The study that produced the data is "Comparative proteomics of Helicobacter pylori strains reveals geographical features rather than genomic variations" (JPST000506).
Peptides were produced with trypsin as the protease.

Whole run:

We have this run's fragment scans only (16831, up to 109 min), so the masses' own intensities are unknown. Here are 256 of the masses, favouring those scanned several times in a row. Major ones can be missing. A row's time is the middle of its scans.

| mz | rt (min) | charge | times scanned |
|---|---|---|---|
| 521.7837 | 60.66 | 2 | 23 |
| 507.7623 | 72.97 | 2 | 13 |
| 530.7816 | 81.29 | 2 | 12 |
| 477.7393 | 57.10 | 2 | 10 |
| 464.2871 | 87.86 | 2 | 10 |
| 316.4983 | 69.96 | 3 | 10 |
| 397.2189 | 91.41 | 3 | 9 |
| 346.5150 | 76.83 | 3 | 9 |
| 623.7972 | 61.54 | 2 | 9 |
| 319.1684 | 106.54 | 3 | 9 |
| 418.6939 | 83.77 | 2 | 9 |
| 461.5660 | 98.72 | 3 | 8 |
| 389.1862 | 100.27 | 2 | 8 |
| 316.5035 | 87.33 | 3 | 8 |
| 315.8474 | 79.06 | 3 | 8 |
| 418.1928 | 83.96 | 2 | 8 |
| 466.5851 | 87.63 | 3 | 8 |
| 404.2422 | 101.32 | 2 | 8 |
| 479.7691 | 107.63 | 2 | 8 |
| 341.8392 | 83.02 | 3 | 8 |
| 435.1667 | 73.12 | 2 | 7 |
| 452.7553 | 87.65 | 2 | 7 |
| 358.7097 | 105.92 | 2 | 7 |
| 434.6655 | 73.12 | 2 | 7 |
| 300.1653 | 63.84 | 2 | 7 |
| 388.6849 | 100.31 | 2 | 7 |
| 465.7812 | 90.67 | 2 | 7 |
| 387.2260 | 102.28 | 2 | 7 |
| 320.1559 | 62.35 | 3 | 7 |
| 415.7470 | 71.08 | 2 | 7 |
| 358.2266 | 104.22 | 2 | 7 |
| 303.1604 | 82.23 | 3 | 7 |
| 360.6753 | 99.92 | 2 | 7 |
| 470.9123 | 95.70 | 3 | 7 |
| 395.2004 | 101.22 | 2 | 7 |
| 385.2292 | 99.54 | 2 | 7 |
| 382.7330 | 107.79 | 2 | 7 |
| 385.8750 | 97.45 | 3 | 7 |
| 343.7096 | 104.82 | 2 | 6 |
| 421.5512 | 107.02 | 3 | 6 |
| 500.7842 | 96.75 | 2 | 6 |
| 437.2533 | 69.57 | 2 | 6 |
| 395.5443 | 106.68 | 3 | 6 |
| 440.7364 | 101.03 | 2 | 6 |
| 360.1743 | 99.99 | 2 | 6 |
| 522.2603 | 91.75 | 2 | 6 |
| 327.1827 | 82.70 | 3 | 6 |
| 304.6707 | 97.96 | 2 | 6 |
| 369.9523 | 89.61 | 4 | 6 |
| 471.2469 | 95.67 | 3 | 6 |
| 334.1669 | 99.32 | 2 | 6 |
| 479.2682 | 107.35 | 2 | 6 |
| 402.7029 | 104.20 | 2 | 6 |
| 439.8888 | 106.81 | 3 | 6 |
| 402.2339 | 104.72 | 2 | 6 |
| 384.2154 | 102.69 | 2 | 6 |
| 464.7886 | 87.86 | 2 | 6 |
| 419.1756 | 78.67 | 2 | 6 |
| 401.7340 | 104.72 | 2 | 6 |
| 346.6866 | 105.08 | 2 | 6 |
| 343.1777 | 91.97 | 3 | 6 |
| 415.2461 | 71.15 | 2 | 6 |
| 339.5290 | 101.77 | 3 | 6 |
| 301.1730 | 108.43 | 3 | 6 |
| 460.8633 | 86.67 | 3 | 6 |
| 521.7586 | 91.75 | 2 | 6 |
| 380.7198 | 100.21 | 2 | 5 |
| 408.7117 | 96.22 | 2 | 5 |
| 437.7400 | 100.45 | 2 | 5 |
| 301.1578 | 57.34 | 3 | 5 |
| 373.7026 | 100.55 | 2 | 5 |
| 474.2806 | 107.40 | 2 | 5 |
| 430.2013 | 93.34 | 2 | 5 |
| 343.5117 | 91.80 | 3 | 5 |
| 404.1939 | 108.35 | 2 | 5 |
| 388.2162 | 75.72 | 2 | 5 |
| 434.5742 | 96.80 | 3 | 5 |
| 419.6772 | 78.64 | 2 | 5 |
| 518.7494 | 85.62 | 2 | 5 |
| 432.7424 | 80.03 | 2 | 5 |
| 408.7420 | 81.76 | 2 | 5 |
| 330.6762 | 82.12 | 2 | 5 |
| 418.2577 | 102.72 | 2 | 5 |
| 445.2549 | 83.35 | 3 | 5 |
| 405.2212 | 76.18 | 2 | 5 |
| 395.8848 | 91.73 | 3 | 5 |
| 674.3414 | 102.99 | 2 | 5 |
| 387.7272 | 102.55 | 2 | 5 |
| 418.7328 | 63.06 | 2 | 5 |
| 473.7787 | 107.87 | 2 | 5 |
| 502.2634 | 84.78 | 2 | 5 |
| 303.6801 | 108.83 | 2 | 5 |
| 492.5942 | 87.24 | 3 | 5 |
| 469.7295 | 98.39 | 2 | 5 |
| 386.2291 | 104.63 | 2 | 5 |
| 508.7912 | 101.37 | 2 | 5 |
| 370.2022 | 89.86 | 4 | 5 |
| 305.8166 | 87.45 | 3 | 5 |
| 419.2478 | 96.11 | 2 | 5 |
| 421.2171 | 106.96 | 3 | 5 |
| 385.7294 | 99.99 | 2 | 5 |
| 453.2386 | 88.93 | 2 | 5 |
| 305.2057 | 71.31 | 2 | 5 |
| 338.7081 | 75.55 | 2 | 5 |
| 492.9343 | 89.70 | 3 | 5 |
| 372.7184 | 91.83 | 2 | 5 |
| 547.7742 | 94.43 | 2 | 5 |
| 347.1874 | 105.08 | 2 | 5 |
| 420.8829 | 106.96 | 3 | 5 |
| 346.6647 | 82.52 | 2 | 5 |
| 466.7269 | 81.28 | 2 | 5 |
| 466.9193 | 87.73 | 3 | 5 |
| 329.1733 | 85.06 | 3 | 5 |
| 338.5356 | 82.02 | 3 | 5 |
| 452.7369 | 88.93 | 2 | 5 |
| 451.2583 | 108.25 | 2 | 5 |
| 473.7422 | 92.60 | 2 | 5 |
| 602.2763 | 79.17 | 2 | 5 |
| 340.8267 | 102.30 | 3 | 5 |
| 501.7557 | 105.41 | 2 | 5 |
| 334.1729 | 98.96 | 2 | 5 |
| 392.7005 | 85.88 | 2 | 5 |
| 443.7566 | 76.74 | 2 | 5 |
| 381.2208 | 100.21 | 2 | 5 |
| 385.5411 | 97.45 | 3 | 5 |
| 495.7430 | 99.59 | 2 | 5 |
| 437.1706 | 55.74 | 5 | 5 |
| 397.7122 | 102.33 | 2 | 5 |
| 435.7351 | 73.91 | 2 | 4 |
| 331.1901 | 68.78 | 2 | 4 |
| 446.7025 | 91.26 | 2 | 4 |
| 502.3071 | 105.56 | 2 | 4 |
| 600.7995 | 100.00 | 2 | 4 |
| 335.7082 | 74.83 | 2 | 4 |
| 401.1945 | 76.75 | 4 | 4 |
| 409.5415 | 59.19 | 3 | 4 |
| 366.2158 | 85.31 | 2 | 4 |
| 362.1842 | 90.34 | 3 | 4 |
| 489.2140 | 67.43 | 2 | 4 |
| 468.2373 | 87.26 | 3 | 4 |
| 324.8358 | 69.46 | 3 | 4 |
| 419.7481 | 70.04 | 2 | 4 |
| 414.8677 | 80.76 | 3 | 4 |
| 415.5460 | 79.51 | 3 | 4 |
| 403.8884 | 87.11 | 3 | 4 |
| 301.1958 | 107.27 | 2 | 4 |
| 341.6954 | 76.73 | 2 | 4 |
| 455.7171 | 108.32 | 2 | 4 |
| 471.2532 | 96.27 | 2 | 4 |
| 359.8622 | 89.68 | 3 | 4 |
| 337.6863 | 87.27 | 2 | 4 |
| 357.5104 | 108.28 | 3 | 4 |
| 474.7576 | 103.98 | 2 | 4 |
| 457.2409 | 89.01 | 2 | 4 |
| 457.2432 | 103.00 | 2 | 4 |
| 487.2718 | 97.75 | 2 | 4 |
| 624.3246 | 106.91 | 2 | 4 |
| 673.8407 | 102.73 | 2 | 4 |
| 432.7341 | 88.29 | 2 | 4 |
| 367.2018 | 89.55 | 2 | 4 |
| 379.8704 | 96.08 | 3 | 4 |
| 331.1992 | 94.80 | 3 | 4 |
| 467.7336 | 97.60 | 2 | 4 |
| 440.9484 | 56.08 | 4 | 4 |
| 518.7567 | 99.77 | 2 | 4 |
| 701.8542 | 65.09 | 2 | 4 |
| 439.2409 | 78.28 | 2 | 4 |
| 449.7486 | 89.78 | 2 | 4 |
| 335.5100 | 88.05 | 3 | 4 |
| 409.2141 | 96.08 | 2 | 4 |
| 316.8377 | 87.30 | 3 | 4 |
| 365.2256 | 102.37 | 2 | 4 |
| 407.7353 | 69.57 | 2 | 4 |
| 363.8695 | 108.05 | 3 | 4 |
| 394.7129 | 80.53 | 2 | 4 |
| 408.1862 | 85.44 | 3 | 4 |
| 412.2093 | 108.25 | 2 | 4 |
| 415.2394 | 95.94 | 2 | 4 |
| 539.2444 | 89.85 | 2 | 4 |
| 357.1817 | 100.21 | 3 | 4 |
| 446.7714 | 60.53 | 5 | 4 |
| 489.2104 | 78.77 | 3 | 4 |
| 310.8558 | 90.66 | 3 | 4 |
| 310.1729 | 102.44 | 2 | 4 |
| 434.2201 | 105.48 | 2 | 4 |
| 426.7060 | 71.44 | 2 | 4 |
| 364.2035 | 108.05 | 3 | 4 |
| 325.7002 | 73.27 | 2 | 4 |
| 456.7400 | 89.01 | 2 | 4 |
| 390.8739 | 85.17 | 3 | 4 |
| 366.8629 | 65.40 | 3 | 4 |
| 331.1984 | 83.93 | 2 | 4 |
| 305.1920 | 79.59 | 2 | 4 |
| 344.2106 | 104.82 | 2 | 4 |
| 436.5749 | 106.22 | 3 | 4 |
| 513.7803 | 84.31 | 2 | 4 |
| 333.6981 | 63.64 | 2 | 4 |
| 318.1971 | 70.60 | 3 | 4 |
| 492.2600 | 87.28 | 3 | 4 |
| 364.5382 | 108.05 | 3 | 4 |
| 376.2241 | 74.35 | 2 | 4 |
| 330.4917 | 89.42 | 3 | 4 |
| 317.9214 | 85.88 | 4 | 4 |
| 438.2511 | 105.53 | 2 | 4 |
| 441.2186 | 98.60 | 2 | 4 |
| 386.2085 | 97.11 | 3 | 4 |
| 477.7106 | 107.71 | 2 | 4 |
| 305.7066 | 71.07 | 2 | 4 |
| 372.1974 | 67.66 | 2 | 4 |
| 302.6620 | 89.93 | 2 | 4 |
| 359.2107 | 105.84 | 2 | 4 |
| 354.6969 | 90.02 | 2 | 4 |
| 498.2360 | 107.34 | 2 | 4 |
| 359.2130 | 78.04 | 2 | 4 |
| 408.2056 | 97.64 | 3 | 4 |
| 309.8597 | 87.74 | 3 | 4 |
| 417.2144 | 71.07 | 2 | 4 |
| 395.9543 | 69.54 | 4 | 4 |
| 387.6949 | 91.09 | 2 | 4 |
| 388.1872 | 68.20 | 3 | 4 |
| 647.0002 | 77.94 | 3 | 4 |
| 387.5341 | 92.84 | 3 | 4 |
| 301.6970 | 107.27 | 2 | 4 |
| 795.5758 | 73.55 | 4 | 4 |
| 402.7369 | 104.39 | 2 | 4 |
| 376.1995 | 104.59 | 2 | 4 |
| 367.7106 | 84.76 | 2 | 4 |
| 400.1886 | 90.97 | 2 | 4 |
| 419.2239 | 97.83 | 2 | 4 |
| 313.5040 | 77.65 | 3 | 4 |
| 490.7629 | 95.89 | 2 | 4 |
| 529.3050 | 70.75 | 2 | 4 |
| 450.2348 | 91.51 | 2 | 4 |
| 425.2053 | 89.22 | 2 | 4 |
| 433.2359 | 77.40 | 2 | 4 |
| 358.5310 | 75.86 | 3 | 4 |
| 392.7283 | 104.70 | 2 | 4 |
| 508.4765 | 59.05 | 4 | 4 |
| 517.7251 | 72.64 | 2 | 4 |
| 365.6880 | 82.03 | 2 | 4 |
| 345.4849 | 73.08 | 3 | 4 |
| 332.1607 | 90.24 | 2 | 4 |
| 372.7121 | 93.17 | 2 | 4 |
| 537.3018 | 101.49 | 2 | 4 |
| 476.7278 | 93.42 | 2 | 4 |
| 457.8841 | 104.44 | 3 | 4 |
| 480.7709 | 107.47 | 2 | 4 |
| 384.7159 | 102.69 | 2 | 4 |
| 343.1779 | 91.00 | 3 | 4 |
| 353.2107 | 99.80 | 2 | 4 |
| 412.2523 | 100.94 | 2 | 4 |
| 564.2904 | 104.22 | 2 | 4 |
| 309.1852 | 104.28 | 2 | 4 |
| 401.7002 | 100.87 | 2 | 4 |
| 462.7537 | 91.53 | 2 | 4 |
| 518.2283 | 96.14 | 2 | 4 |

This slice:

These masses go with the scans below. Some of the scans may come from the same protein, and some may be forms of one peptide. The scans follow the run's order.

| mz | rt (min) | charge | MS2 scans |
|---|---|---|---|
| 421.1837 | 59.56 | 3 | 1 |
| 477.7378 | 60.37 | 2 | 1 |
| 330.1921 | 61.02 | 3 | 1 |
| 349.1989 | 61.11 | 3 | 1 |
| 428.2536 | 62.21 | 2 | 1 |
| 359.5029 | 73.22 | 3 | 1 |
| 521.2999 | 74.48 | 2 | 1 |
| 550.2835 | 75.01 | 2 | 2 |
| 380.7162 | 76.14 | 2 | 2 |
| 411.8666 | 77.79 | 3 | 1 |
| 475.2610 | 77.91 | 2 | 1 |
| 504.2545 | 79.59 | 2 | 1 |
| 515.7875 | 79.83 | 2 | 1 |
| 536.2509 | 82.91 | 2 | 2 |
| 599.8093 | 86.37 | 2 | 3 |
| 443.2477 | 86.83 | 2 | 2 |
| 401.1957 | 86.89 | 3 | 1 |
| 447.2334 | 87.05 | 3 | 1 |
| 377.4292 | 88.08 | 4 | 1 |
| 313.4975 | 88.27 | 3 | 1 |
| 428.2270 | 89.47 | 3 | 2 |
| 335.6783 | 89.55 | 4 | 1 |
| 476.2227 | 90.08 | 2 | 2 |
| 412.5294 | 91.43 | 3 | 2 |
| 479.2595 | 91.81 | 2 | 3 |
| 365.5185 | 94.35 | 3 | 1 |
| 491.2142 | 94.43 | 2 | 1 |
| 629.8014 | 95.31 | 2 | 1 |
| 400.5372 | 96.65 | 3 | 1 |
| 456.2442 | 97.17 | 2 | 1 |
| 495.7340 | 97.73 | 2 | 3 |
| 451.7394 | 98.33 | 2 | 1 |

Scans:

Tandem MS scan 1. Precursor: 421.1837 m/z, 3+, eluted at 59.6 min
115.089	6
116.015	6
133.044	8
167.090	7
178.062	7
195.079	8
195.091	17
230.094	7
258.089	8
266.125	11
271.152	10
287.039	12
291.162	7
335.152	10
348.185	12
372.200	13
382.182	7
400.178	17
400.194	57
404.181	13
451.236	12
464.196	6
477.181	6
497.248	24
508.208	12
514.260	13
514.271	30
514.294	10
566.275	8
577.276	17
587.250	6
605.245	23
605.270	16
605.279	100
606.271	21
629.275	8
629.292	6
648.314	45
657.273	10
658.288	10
Peptide candidates:
1. RNEPC[Carbamidomethyl]PC[Carbamidomethyl]GSGK (high)
From: a variant or close relative of Protein translocase subunit SecA (secA, O25475)
Fragment annotation:
133.044 immonium C(cam)
271.152 b2
291.162 y3
348.185 y4
372.200 a3
382.182 b3-H2O
400.194 b3
477.181 b8-H2O^2
497.248 b4
587.250 y6-H2O
605.270 y6
657.273 b5

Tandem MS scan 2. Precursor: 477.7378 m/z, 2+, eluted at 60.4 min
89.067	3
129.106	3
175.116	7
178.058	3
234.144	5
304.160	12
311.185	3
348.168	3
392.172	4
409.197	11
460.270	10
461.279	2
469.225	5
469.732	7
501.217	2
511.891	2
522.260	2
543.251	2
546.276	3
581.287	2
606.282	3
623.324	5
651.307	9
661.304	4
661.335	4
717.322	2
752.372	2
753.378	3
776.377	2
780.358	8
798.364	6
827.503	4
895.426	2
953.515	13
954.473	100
Peptide candidates:
1. RHDLEER (fairly high)
From: Plug domain-containing protein (HGK51_07315, A0ABD7CE17)
Fragment annotation:
175.116 y1
304.160 y2
392.172 b3-NH3
409.197 b3
469.225 precursor-NH3^2
546.276 y4
623.324 a5
651.307 b5
661.304 y5
780.358 b6
798.364 y6

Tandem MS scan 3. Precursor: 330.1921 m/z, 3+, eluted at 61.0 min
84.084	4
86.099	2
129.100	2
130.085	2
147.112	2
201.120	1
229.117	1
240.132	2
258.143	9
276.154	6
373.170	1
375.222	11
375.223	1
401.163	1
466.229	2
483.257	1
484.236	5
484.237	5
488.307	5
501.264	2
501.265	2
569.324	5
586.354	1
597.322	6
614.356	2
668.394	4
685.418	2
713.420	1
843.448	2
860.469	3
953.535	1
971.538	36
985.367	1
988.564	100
Peptide candidates:
1. KKEDLVEK (high)
From: C4-type zinc ribbon domain-containing protein (HGK51_04675, A0ABD7CCL2)
Fragment annotation:
86.099 immonium L/I
129.100 b2^2
130.085 y1-NH3
147.112 y1
258.143 y2-H2O
276.154 y2
373.170 internal-KED
375.223 y3
483.257 b4-H2O
484.237 b4-NH3
488.307 y4
501.265 b4
586.354 a5
597.322 b5-NH3
614.356 b5
685.418 a6
713.420 b6
843.448 y7-NH3
860.469 y7
988.564 precursor

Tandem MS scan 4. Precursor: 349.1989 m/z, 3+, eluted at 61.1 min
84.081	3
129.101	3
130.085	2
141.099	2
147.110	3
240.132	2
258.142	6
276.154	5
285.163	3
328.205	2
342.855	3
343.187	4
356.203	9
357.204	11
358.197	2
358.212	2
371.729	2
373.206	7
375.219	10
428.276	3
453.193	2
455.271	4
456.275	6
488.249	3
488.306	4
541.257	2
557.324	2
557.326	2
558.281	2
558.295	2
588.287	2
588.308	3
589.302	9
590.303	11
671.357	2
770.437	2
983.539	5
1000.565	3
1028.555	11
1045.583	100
Peptide candidates:
1. [Carbamidomethyl]-KKEDLVEK (very low)
2. KK[Carbamidomethyl]EDLVEK (very low)
3. KKED[Carbamidomethyl]LVEK (very low)
Localization is not certain.
From: C4-type zinc ribbon domain-containing protein (HGK51_04675, A0ABD7CCL2), if the peptide is right
Fragment annotation, taking the likeliest candidate:
84.081 immonium K-NH3
129.101 y1-H2O
130.085 y1-NH3
258.142 y2-H2O
276.154 y2
358.197 y3-NH3
375.219 y3
488.306 y4
541.257 b4-NH3
770.437 b6
1045.583 precursor

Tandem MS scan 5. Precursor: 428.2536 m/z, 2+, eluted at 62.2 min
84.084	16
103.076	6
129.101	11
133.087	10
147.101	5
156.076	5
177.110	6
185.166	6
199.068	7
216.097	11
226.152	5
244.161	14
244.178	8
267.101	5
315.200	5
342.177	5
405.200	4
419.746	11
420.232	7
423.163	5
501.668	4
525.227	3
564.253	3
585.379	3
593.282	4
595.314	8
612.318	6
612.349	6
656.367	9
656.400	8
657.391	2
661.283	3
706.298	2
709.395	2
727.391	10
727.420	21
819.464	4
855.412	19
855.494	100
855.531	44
Peptide candidates:
1. KANLNAPK (fairly high)
From: Large ribosomal subunit protein bL35 (rpmI, P66269)
Fragment annotation:
129.101 y1-H2O
226.152 y2-H2O
244.161 y2
315.200 y3
419.746 precursor-NH3^2
595.314 b6-NH3
612.349 b6
656.367 y6
709.395 b7
855.494 precursor

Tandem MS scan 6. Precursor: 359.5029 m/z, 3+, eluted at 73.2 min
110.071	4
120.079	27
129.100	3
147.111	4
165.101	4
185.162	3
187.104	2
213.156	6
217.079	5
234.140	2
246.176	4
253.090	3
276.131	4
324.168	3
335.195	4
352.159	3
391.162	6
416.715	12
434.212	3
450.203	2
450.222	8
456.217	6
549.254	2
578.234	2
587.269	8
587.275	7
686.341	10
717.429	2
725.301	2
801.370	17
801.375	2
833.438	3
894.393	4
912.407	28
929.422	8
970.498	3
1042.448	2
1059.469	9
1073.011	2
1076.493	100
Peptide candidates:
1. FQDVHDTSK (high)
From: Laminin subunit alpha-2 (HPKE_12470, A0A7G1HNT9)
Fragment annotation:
110.071 immonium H
120.079 immonium F
129.100 y1-H2O
147.111 y1
234.140 y2
276.131 b2
335.195 y3
352.159 internal-DVH
391.162 b3
450.222 y4
456.217 y8-H2O^2
587.275 y5
686.341 y6
725.301 b6-NH3
801.375 y7
912.407 y8-NH3
929.422 y8
1076.493 precursor

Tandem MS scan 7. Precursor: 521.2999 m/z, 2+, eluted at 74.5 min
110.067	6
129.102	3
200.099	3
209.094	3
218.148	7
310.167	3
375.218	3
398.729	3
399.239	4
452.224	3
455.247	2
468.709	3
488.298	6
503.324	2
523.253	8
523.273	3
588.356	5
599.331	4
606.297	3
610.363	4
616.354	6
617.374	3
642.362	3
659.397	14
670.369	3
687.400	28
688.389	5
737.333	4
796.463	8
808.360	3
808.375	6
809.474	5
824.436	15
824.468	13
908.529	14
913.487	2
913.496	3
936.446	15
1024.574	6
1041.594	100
Peptide candidates:
1. RAFIQAHAK (high)
From: DNA gyrase subunit B (gyrB, P55992)
Fragment annotation:
129.102 y1-H2O
218.148 y2
375.218 b3
488.298 b4
599.331 b5-NH3
616.354 b5
659.397 a6
670.369 b6-NH3
687.400 b6
796.463 a7
824.468 b7
1041.594 precursor

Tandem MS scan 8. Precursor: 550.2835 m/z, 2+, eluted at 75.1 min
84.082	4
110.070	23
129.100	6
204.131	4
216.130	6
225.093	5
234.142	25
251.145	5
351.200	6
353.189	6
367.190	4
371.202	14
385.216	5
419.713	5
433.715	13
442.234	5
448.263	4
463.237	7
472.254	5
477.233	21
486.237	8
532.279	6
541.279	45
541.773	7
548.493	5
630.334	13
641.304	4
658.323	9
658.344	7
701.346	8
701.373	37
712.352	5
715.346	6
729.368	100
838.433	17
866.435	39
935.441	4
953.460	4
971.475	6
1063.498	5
Peptide candidates:
1. RVESWAHSK (high)
From: Fumarate reductase iron-sulfur subunit (frdB, Q9ZMP1)
Fragment annotation:
110.070 immonium H
129.100 y1-H2O
216.130 y2-H2O
234.142 y2
353.189 y3-H2O
371.202 y3
385.216 b3
433.715 b7^2
442.234 y4
463.237 y8-H2O^2
472.254 b4
477.233 b8^2
541.279 precursor-H2O^2
541.773 precursor-NH3^2
630.334 a5
641.304 b5-NH3
658.323 b5
701.373 a6
712.352 b6-NH3
715.346 y6
729.368 b6
838.433 a7
866.435 b7
935.441 b8-H2O
953.460 b8

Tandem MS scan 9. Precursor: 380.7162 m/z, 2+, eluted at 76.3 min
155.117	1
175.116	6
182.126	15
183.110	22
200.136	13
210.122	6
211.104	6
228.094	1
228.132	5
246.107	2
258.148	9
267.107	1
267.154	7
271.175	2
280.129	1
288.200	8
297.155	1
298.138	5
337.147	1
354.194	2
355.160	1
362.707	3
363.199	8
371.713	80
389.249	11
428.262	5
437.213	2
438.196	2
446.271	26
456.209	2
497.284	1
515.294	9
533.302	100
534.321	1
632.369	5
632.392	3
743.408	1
Peptide candidates:
1. QVSGTLR (high)
From: ATP synthase subunit alpha (atpA, P55987)
Fragment annotation:
175.116 y1
200.136 a2
210.122 b2-H2O
211.104 b2-NH3
228.094 internal-SGT-H2O
228.132 b2
246.107 internal-SGT
258.148 y5-H2O^2
267.154 y5^2
271.175 y2-NH3
288.200 y2
297.155 b3-H2O
298.138 b3-NH3
355.160 b4-NH3
371.713 precursor-H2O^2
389.249 y3
428.262 y4-H2O
446.271 y4
456.209 b5-NH3
515.294 y5-H2O
533.302 y5
632.369 y6

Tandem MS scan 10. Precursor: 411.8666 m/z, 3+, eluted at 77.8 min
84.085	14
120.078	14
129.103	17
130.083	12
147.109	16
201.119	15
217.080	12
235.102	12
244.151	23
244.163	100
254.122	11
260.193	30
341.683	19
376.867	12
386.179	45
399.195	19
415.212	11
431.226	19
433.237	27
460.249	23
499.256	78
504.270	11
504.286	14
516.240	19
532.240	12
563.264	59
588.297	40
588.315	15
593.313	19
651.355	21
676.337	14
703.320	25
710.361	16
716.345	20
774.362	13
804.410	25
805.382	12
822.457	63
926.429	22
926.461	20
Peptide candidates:
1. NRDLM[Oxidation]GATDPK (high)
From: Nucleoside diphosphate kinase (ndk, P56075)
Fragment annotation:
129.103 y1-H2O
244.163 y2
254.122 b2-NH3
386.179 b3
460.249 y4
499.256 b4
588.297 y6
703.320 b6
710.361 b7-CH4SO
774.362 b7
926.429 b9-CH4SO

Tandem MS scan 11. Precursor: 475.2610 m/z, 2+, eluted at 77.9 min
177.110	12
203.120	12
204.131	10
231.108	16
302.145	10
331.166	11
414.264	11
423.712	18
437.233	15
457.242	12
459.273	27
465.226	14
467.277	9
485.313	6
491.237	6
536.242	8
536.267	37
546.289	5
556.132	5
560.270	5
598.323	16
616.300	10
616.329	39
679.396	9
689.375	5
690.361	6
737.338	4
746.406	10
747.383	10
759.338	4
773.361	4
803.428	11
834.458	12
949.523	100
Peptide candidates:
1. GNVH[Carbamidomethyl]APIGK (fairly high)
From: Large ribosomal subunit protein uL1 (rplA, P56029)
Fragment annotation:
437.233 a4
465.226 b4
485.313 y5
536.267 b5
616.300 b6-NH3
679.396 y6
746.406 b7
803.428 b8

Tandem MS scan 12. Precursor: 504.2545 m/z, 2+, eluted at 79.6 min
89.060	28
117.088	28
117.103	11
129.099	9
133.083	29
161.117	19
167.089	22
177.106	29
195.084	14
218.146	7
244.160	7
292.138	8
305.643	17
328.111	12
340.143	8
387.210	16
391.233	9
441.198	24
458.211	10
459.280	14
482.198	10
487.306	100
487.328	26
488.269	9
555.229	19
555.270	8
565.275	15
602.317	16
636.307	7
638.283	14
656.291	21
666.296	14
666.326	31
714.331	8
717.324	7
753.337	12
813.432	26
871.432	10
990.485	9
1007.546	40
Peptide candidates: no reliable match

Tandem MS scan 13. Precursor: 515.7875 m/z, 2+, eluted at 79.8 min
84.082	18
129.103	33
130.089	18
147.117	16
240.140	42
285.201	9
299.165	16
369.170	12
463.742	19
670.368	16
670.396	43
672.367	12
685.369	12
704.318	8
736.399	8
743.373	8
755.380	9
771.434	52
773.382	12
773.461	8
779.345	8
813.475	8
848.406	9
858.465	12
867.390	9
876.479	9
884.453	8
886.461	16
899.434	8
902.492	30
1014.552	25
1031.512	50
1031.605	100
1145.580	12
Peptide candidates:
1. KMTPLNAQK (high)
From: tRNA pseudouridine synthase D (truD, P55985)
Fragment annotation:
84.082 immonium K-NH3
129.103 y1-H2O
670.396 y6
685.369 b6
771.434 y7
884.453 b8
902.492 y8

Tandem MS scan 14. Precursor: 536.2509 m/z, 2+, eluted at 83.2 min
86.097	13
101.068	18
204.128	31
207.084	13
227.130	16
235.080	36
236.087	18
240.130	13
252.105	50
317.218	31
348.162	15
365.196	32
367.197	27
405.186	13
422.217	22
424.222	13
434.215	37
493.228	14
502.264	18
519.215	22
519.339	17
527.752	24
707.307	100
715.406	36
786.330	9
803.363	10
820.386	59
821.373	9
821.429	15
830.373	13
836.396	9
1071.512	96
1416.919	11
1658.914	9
Peptide candidates:
1. NHIGTDC[Carbamidomethyl]VR (fairly high)
From: Succinyldiaminopimelate transaminase (HG562_03775, A0AAE7PJJ4)
Fragment annotation:
86.097 immonium L/I
235.080 b2-NH3
252.105 b2
348.162 b3-NH3
365.196 b3
405.186 b4-NH3
422.217 b4
434.215 y3
707.307 y6
803.363 y7-NH3
820.386 y7

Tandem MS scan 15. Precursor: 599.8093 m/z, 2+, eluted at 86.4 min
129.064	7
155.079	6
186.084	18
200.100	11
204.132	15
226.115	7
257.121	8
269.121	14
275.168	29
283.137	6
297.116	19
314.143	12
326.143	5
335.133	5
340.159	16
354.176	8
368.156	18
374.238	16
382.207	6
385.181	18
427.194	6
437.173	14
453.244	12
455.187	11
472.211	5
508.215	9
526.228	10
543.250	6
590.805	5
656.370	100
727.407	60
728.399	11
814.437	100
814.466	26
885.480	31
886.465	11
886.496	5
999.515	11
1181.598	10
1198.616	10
Peptide candidates:
1. GAANASAGPGAVAGK (high)
From: Heme transporter BhuA (bhuA_1, A0AAD1DAA1)
Fragment annotation:
129.064 b2
186.084 internal-AN
200.100 b3
204.132 y2
257.121 internal-AAN
275.168 y3
283.137 internal-AGPG
297.116 b4-NH3
314.143 b4
368.156 b5-NH3
374.238 y4
385.181 b5
453.244 internal-PGAVAG
455.187 b6-NH3
472.211 b6
526.228 b7-NH3
543.250 b7
590.805 precursor-H2O^2
656.370 y8
727.407 y9
814.437 y10
885.480 y11
999.515 y12
1198.616 precursor

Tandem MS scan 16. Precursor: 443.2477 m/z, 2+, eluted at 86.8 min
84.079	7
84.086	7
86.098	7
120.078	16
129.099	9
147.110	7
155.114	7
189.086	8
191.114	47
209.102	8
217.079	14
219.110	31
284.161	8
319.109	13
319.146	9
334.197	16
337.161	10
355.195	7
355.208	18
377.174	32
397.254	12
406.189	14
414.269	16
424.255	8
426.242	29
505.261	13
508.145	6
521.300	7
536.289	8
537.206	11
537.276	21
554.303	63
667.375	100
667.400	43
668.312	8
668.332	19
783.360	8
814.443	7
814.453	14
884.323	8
Peptide candidates:
1. AFIQAHAK (high)
From: DNA gyrase subunit B (gyrB, P55992)
Fragment annotation:
86.098 immonium L/I
120.078 immonium F
219.110 b2
334.197 y6^2
337.161 internal-QAH
355.208 y3
426.242 y4
537.276 y5-NH3
554.303 y5
814.453 y7

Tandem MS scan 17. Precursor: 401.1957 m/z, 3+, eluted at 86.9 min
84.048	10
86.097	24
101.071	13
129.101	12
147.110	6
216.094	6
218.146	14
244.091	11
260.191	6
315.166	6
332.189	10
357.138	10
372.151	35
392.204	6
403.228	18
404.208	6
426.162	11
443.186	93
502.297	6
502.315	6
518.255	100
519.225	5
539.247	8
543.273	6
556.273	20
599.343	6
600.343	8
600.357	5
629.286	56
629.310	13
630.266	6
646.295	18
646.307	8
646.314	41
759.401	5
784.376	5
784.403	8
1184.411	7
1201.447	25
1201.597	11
Peptide candidates:
1. NEQALQDANAK (high)
From: C4-type zinc ribbon domain-containing protein (HGK51_04675, A0ABD7CCL2)
Fragment annotation:
86.097 immonium L/I
101.071 immonium Q
129.101 y1-H2O
216.094 a2
218.146 y2
244.091 b2
315.166 y3-NH3
332.189 y3
372.151 b3
403.228 y4
426.162 b4-NH3
443.186 b4
518.255 y5
539.247 b5-NH3
556.273 b5
629.286 y6-NH3
646.314 y6
759.401 y7

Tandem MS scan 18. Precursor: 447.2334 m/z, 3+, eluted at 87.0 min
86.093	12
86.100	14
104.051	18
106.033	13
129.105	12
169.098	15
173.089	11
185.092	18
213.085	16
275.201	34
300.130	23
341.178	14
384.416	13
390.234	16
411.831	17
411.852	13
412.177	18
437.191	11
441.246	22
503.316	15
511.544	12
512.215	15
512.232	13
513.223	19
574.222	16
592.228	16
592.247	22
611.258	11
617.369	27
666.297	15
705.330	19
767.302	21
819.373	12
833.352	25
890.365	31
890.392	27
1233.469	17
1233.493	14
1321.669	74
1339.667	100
Peptide candidates:
1. [Carbamidomethyl]-EQHASLNLDKK (very low)
2. EQH[Carbamidomethyl]ASLNLDKK (very low)
Localization is not certain.
From: a variant or close relative of Large ribosomal subunit protein bL9 (rplI, A0AB37UXW9), if the peptide is right
Fragment annotation, taking the likeliest candidate:
390.234 y3
503.316 y4
592.247 b5-H2O
617.369 y5
705.330 b6-H2O
819.373 b7-H2O

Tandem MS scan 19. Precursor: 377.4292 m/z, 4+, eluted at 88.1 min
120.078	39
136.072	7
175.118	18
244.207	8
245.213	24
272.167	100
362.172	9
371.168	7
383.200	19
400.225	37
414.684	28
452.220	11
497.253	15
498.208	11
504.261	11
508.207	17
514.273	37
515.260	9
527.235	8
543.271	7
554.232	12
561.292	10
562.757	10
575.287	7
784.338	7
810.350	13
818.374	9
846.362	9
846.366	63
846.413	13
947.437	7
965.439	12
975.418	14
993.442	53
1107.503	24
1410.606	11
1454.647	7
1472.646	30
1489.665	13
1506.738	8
Peptide candidates:
1. YKHDGGTSFNQPR (fairly high)
From: Heme transporter BhuA (bhuA_1, A0AAD1DAA1)
Fragment annotation:
120.078 immonium F
136.072 immonium Y
175.118 y1
272.167 y2
371.168 b7-H2O^2
383.200 y3-NH3
400.225 y3
414.684 b8-H2O^2
497.253 y4-NH3
514.273 y4
527.235 b4-NH3
554.232 b10^2
818.374 a8
846.366 b8
965.439 a9
975.418 b9-H2O
993.442 b9
1107.503 b10

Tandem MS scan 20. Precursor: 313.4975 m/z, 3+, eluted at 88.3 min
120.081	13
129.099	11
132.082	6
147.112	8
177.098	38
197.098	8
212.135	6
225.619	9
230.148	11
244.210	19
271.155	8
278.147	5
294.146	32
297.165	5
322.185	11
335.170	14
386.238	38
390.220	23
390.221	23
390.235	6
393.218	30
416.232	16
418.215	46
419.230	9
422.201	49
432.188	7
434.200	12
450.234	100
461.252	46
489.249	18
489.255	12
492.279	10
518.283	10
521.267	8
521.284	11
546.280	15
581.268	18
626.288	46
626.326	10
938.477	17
Peptide candidates:
1. GRGFAGVM[Oxidation]K (high)
From: Large ribosomal subunit protein uL3 (rplC, P56031)
Fragment annotation:
120.081 immonium F
147.112 y1
197.098 b2-NH3
225.619 y4^2
230.148 y2-CH4SO
271.155 b3
294.146 y2
386.238 y4-CH4SO
390.221 a4
393.218 y3
418.215 b4
450.234 y4
489.255 b5
518.283 a6
521.267 y5
546.280 b6
938.477 precursor

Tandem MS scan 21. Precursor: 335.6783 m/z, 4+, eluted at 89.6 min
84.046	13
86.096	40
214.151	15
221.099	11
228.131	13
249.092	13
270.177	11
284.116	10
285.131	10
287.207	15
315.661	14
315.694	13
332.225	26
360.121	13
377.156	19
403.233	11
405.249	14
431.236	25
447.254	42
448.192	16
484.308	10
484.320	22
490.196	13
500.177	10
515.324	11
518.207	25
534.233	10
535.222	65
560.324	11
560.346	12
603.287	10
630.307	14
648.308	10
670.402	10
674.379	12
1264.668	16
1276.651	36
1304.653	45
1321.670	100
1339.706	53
Peptide candidates:
1. EQHASLNLDK[Carbamidomethyl]K (very low)
2. EQHASLNLDKK[Carbamidomethyl] (very low)
Localization is not certain.
From: a variant or close relative of Large ribosomal subunit protein bL9 (rplI, A0AB37UXW9), if the peptide is right
Fragment annotation, taking the likeliest candidate:
86.096 immonium L/I
332.225 y2
377.156 b3-H2O
447.254 y3
448.192 b4-H2O
535.222 b5-H2O
560.346 y4
648.308 b6-H2O
674.379 y5

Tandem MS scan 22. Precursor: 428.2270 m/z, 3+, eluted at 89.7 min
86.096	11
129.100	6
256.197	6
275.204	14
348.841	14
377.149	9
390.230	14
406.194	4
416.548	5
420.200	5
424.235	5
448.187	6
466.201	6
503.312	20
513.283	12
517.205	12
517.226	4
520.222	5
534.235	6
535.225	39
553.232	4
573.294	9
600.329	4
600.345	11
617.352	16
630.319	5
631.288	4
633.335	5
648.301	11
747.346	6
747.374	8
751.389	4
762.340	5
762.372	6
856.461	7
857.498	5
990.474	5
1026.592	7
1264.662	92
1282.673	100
Peptide candidates:
1. EQHASLNLDKK (high)
From: a variant or close relative of Large ribosomal subunit protein bL9 (rplI, A0AB37UXW9)
Fragment annotation:
86.096 immonium L/I
129.100 y1-H2O
275.204 y2
377.149 b3-H2O
390.230 y3
448.187 b4-H2O
466.201 b4
503.312 y4
513.283 y9^2
535.225 b5-H2O
553.232 b5
600.329 y5-NH3
617.352 y5
648.301 b6-H2O
762.340 b7-H2O

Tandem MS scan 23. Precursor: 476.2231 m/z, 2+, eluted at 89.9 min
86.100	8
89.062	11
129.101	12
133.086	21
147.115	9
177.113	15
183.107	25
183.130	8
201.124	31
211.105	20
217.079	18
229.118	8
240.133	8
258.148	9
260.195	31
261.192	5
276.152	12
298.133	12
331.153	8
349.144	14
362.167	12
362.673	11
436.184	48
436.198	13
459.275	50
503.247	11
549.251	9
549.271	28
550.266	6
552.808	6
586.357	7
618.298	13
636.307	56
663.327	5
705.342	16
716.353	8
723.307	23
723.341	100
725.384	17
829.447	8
Peptide candidates:
1. EVSSLC[Carbamidomethyl]EK (high)
From: Aminotransferase class V-fold PLP-dependent enzyme (F7218_05950, A0A7K1P104)
Fragment annotation:
129.101 y1-H2O
147.115 y1
201.124 a2
211.105 b2-H2O
229.118 b2
258.148 y2-H2O
276.152 y2
362.167 y6^2
436.184 y3
549.271 y4
618.298 y5-H2O
636.307 y5
723.341 y6

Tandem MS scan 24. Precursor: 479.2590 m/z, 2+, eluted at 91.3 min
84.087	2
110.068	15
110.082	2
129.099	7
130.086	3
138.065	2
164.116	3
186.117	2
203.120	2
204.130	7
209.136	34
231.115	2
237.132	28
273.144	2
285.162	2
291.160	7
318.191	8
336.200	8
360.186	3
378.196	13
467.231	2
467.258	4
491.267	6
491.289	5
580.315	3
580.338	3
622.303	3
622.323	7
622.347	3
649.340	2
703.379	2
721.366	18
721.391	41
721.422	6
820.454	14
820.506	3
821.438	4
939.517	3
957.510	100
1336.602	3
Peptide candidates:
1. HVVMISSGK (high)
From: Iron-sulfur cluster carrier protein (mrp, O24999)
Fragment annotation:
110.068 immonium H
130.086 y1-NH3
203.120 internal-VM-CO
204.130 y2
209.136 a2
231.115 internal-VM
237.132 b2
291.160 y3
318.191 b3-H2O
336.200 b3
360.186 y4-H2O
378.196 y4
491.289 y5
580.338 b5
622.323 y6
649.340 b6-H2O
703.379 y7-H2O
721.391 y7
820.454 y8
957.510 precursor

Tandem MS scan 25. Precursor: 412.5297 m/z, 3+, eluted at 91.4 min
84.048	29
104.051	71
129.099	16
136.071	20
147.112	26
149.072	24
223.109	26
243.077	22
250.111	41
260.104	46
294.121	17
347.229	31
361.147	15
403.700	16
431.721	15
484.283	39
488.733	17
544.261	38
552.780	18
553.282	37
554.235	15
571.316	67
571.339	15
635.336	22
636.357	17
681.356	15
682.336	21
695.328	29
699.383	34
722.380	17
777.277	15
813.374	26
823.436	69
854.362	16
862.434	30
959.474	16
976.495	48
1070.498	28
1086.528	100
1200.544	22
Peptide candidates:
1. MQNYQSHSIK (high)
From: DNA gyrase subunit B (gyrB, P55992)
Fragment annotation:
104.051 immonium M
147.112 y1
243.077 b2-NH3
260.104 b2
347.229 y3
431.721 y7^2
484.283 y4
488.733 y8^2
544.261 y9-NH3^2
552.780 y9^2
571.316 y5
681.356 y6-H2O
682.336 y6-NH3
699.383 y6
862.434 y7
976.495 y8
1086.528 y9-H2O

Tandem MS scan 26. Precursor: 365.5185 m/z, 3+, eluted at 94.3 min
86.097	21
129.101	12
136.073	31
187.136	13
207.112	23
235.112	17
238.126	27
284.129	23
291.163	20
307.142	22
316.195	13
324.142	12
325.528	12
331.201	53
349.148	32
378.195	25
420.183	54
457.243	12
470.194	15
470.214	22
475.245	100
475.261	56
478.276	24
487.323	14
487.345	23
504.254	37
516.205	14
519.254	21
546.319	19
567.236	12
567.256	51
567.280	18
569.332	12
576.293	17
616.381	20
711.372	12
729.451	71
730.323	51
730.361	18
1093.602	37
Peptide candidates:
1. AYNAVTPSSGK (high)
From: Transcription termination factor Rho (rho, P56466)
Fragment annotation:
129.101 y1-H2O
136.073 immonium Y
207.112 a2
238.126 y5^2
291.163 y3
349.148 b3
378.195 y4
420.183 b4
457.243 y5-H2O
475.245 y5
519.254 b5
576.293 y6

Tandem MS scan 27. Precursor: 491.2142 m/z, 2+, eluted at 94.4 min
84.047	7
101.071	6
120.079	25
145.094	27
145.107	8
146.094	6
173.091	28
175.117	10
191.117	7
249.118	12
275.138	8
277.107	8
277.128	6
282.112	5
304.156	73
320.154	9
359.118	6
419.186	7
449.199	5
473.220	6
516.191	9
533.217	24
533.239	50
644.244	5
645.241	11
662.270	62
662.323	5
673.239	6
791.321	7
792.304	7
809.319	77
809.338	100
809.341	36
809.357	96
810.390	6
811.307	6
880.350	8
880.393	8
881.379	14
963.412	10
Peptide candidates:
1. TAFENDER (high)
From: Probable short-chain type dehydrogenase/reductase VdlC (vdlC, Q9ZKW1)
Fragment annotation:
120.079 immonium F
145.094 a2
173.091 b2
175.117 y1
304.156 y2
320.154 b3
359.118 internal-END
419.186 y3
449.199 b4
533.239 y4
645.241 y5-NH3
662.270 y5
791.321 y6-H2O
792.304 y6-NH3
809.341 y6
880.393 y7

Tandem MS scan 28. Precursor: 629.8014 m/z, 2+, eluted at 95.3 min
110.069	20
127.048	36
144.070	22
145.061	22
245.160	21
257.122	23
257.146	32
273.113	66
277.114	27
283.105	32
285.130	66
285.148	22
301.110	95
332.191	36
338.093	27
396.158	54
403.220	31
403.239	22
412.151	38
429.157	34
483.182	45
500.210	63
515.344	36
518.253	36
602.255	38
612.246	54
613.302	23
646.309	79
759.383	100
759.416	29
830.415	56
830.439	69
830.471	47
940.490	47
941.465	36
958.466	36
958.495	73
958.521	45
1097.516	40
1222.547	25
Peptide candidates:
1. NE[Carbamidomethyl]QALQDANAK (low)
2. [Carbamidomethyl]-NEQALQDANAK (very low)
Localization is not certain.
From: C4-type zinc ribbon domain-containing protein (HGK51_04675, A0ABD7CCL2), if the peptide is right
Fragment annotation, taking the likeliest candidate:
257.122 internal-ANA
283.105 b2-H2O
301.110 b2
332.191 y3
412.151 b3-NH3
483.182 b4-NH3
500.210 b4
518.253 y5
613.302 b5
646.309 y6
830.439 y8
940.490 y9-H2O
941.465 y9-NH3
958.495 y9

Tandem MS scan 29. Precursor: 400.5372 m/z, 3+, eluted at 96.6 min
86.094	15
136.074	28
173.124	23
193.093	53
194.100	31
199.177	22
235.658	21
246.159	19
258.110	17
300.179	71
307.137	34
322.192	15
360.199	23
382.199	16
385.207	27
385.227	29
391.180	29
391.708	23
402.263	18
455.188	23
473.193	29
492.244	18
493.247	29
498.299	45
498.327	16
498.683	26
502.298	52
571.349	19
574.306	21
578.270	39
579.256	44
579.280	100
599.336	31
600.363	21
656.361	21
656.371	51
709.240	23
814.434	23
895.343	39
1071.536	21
Against scan 15, the neutral mass is about 0.99 Da heavier. Shared peaks include scan 15's y8 and y10. Shifted by that mass: scan 15's b6 to 473.193.
Peptide candidates:
1. GAAN[Deamidated]ASAGPGAVAGK (low)
From: Heme transporter BhuA (bhuA_1, A0AAD1DAA1), if the peptide is right
Fragment annotation:
258.110 internal-AAN[Deamidated]
300.179 y7^2
455.188 b6-H2O
473.193 b6
492.244 y12-NH3^2
502.298 y6
656.371 y8
814.434 y10
1071.536 y13

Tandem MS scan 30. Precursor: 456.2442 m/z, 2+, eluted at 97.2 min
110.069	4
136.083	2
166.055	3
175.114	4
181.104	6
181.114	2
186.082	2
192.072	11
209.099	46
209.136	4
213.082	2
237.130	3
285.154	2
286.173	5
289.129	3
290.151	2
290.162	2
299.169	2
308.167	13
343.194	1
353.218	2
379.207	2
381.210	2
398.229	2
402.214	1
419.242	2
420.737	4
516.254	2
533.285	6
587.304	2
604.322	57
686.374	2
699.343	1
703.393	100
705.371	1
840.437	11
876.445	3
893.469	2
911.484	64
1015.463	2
Peptide candidates:
1. AHVANIMR (high)
From: ParB/RepB/Spo0J family partition protein (F7218_06275, A0A1Q2Q781)
Fragment annotation:
110.069 immonium H
181.104 b4-H2O^2
209.099 b2
285.154 internal-VAN
289.129 y2-NH3
290.162 b3-H2O
299.169 internal-ANI
308.167 b3
379.207 b4
402.214 y3-NH3
419.242 y3
420.737 y7^2
516.254 y4-NH3
533.285 y4
587.304 y5-NH3
604.322 y5
686.374 y6-NH3
703.393 y6
840.437 y7
911.484 precursor

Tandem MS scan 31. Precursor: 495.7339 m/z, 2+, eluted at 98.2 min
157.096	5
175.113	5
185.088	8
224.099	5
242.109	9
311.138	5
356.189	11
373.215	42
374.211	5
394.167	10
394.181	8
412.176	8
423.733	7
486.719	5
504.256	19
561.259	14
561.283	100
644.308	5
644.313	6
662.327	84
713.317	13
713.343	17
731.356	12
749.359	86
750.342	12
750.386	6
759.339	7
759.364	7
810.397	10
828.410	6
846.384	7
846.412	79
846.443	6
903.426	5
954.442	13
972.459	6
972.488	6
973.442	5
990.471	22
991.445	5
Peptide candidates:
1. SGPSTGMPTR (high)
From: 2-oxoglutarate synthase subunit alpha (HGK51_02895, A0ABD7CBN9)
Fragment annotation:
224.099 b3-H2O
242.109 b3
311.138 b4-H2O
356.189 y3-NH3
373.215 y3
412.176 b5-H2O
504.256 y4
561.283 y5
644.313 y6-H2O
662.327 y6
731.356 y7-H2O
749.359 y7
828.410 y8-H2O
846.412 y8
903.426 y9

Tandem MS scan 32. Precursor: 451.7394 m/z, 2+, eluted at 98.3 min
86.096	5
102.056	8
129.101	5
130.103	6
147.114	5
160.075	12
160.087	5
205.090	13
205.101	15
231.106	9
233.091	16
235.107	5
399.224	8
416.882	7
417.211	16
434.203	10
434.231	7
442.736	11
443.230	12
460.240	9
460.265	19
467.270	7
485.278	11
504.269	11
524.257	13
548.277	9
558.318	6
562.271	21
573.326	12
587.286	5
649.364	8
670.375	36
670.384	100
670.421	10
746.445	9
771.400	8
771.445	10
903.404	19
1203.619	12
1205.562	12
Peptide candidates:
1. MTPLNAQK (fairly high)
From: tRNA pseudouridine synthase D (truD, P55985)
Fragment annotation:
86.096 immonium L/I
129.101 y1-H2O
147.114 y1
205.101 a2
233.091 b2
442.736 precursor-H2O^2
443.230 b4
573.326 y5
670.384 y6
771.445 y7

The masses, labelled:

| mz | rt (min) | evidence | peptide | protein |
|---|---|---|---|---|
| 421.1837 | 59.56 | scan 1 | RNEPC[Carbamidomethyl]PC[Carbamidomethyl]GSGK | a variant or close relative of secA |
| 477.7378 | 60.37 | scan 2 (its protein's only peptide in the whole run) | RHDLEER | Plug domain-containing protein (A0ABD7CE17) (rests on one peptide) |
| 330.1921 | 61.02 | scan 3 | KKEDLVEK | C4-type zinc ribbon domain-containing protein (A0ABD7CCL2) |
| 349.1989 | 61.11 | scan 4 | [Carbamidomethyl]-KKEDLVEK (only a guess) | C4-type zinc ribbon domain-containing protein (A0ABD7CCL2), if the peptide is right |
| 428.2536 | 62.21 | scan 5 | KANLNAPK | rpmI |
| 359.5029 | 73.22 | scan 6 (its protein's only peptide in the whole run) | FQDVHDTSK | Laminin subunit alpha-2 (A0A7G1HNT9) (rests on one peptide) |
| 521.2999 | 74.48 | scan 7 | RAFIQAHAK | gyrB |
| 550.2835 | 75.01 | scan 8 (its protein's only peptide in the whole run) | RVESWAHSK | frdB (rests on one peptide) |
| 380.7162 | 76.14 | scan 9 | QVSGTLR | atpA |
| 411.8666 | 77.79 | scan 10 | NRDLM[Oxidation]GATDPK | ndk |
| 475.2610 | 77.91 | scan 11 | GNVH[Carbamidomethyl]APIGK | rplA |
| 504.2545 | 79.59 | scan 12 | unassigned | - |
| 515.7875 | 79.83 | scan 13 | KMTPLNAQK | truD |
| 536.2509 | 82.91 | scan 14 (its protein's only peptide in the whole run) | NHIGTDC[Carbamidomethyl]VR | Succinyldiaminopimelate transaminase (A0AAE7PJJ4) (rests on one peptide) |
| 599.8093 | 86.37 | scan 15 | GAANASAGPGAVAGK | Heme transporter BhuA (A0AAD1DAA1) |
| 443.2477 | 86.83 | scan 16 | AFIQAHAK | gyrB |
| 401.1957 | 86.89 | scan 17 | NEQALQDANAK | C4-type zinc ribbon domain-containing protein (A0ABD7CCL2) |
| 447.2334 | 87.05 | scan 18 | [Carbamidomethyl]-EQHASLNLDKK (only a guess) | a variant or close relative of rplI, if the peptide is right |
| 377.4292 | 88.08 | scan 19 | YKHDGGTSFNQPR | Heme transporter BhuA (A0AAD1DAA1) |
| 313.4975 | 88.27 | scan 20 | GRGFAGVM[Oxidation]K | rplC |
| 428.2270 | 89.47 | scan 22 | EQHASLNLDKK | a variant or close relative of rplI |
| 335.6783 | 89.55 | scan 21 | EQHASLNLDK[Carbamidomethyl]K (only a guess) | a variant or close relative of rplI, if the peptide is right |
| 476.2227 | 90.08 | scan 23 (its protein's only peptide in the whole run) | EVSSLC[Carbamidomethyl]EK | Aminotransferase class V-fold PLP-dependent enzyme (A0A7K1P104) (rests on one peptide) |
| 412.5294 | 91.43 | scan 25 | MQNYQSHSIK | gyrB |
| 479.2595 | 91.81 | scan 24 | HVVMISSGK | mrp |
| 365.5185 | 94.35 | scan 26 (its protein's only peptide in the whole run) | AYNAVTPSSGK | rho (rests on one peptide) |
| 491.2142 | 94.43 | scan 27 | TAFENDER | vdlC |
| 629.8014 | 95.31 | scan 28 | NE[Carbamidomethyl]QALQDANAK (only a guess) | C4-type zinc ribbon domain-containing protein (A0ABD7CCL2), if the peptide is right |
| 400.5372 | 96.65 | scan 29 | GAAN[Deamidated]ASAGPGAVAGK (uncertain) | Heme transporter BhuA (A0AAD1DAA1), if the peptide is right |
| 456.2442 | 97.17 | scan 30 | AHVANIMR | ParB/RepB/Spo0J family partition protein (A0A1Q2Q781) |
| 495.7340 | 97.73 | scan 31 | SGPSTGMPTR | 2-oxoglutarate synthase subunit alpha (A0ABD7CBN9) |
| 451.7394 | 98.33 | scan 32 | MTPLNAQK | truD |

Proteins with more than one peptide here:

- Scans 3 and 17: 2 peptides of C4-type zinc ribbon domain-containing protein (HGK51_04675, A0ABD7CCL2). These scans cover residues 63-73 and 163-170 of its 258 residues. Scans 4 and 28 may belong here too.
- Scans 7, 16 and 25: 3 peptides of DNA gyrase subunit B (gyrB, P55992). These scans cover residues 1-10 and 758-766 of its 773 residues.
- Scans 13 and 32: 2 peptides of tRNA pseudouridine synthase D (truD, P55985). These scans cover residues 140-148 of its 381 residues.
- Scans 15 and 19: 2 peptides of Heme transporter BhuA (bhuA_1, A0AAD1DAA1). These scans cover residues 127-141 and 308-320 of its 863 residues. Scan 29 may belong here too.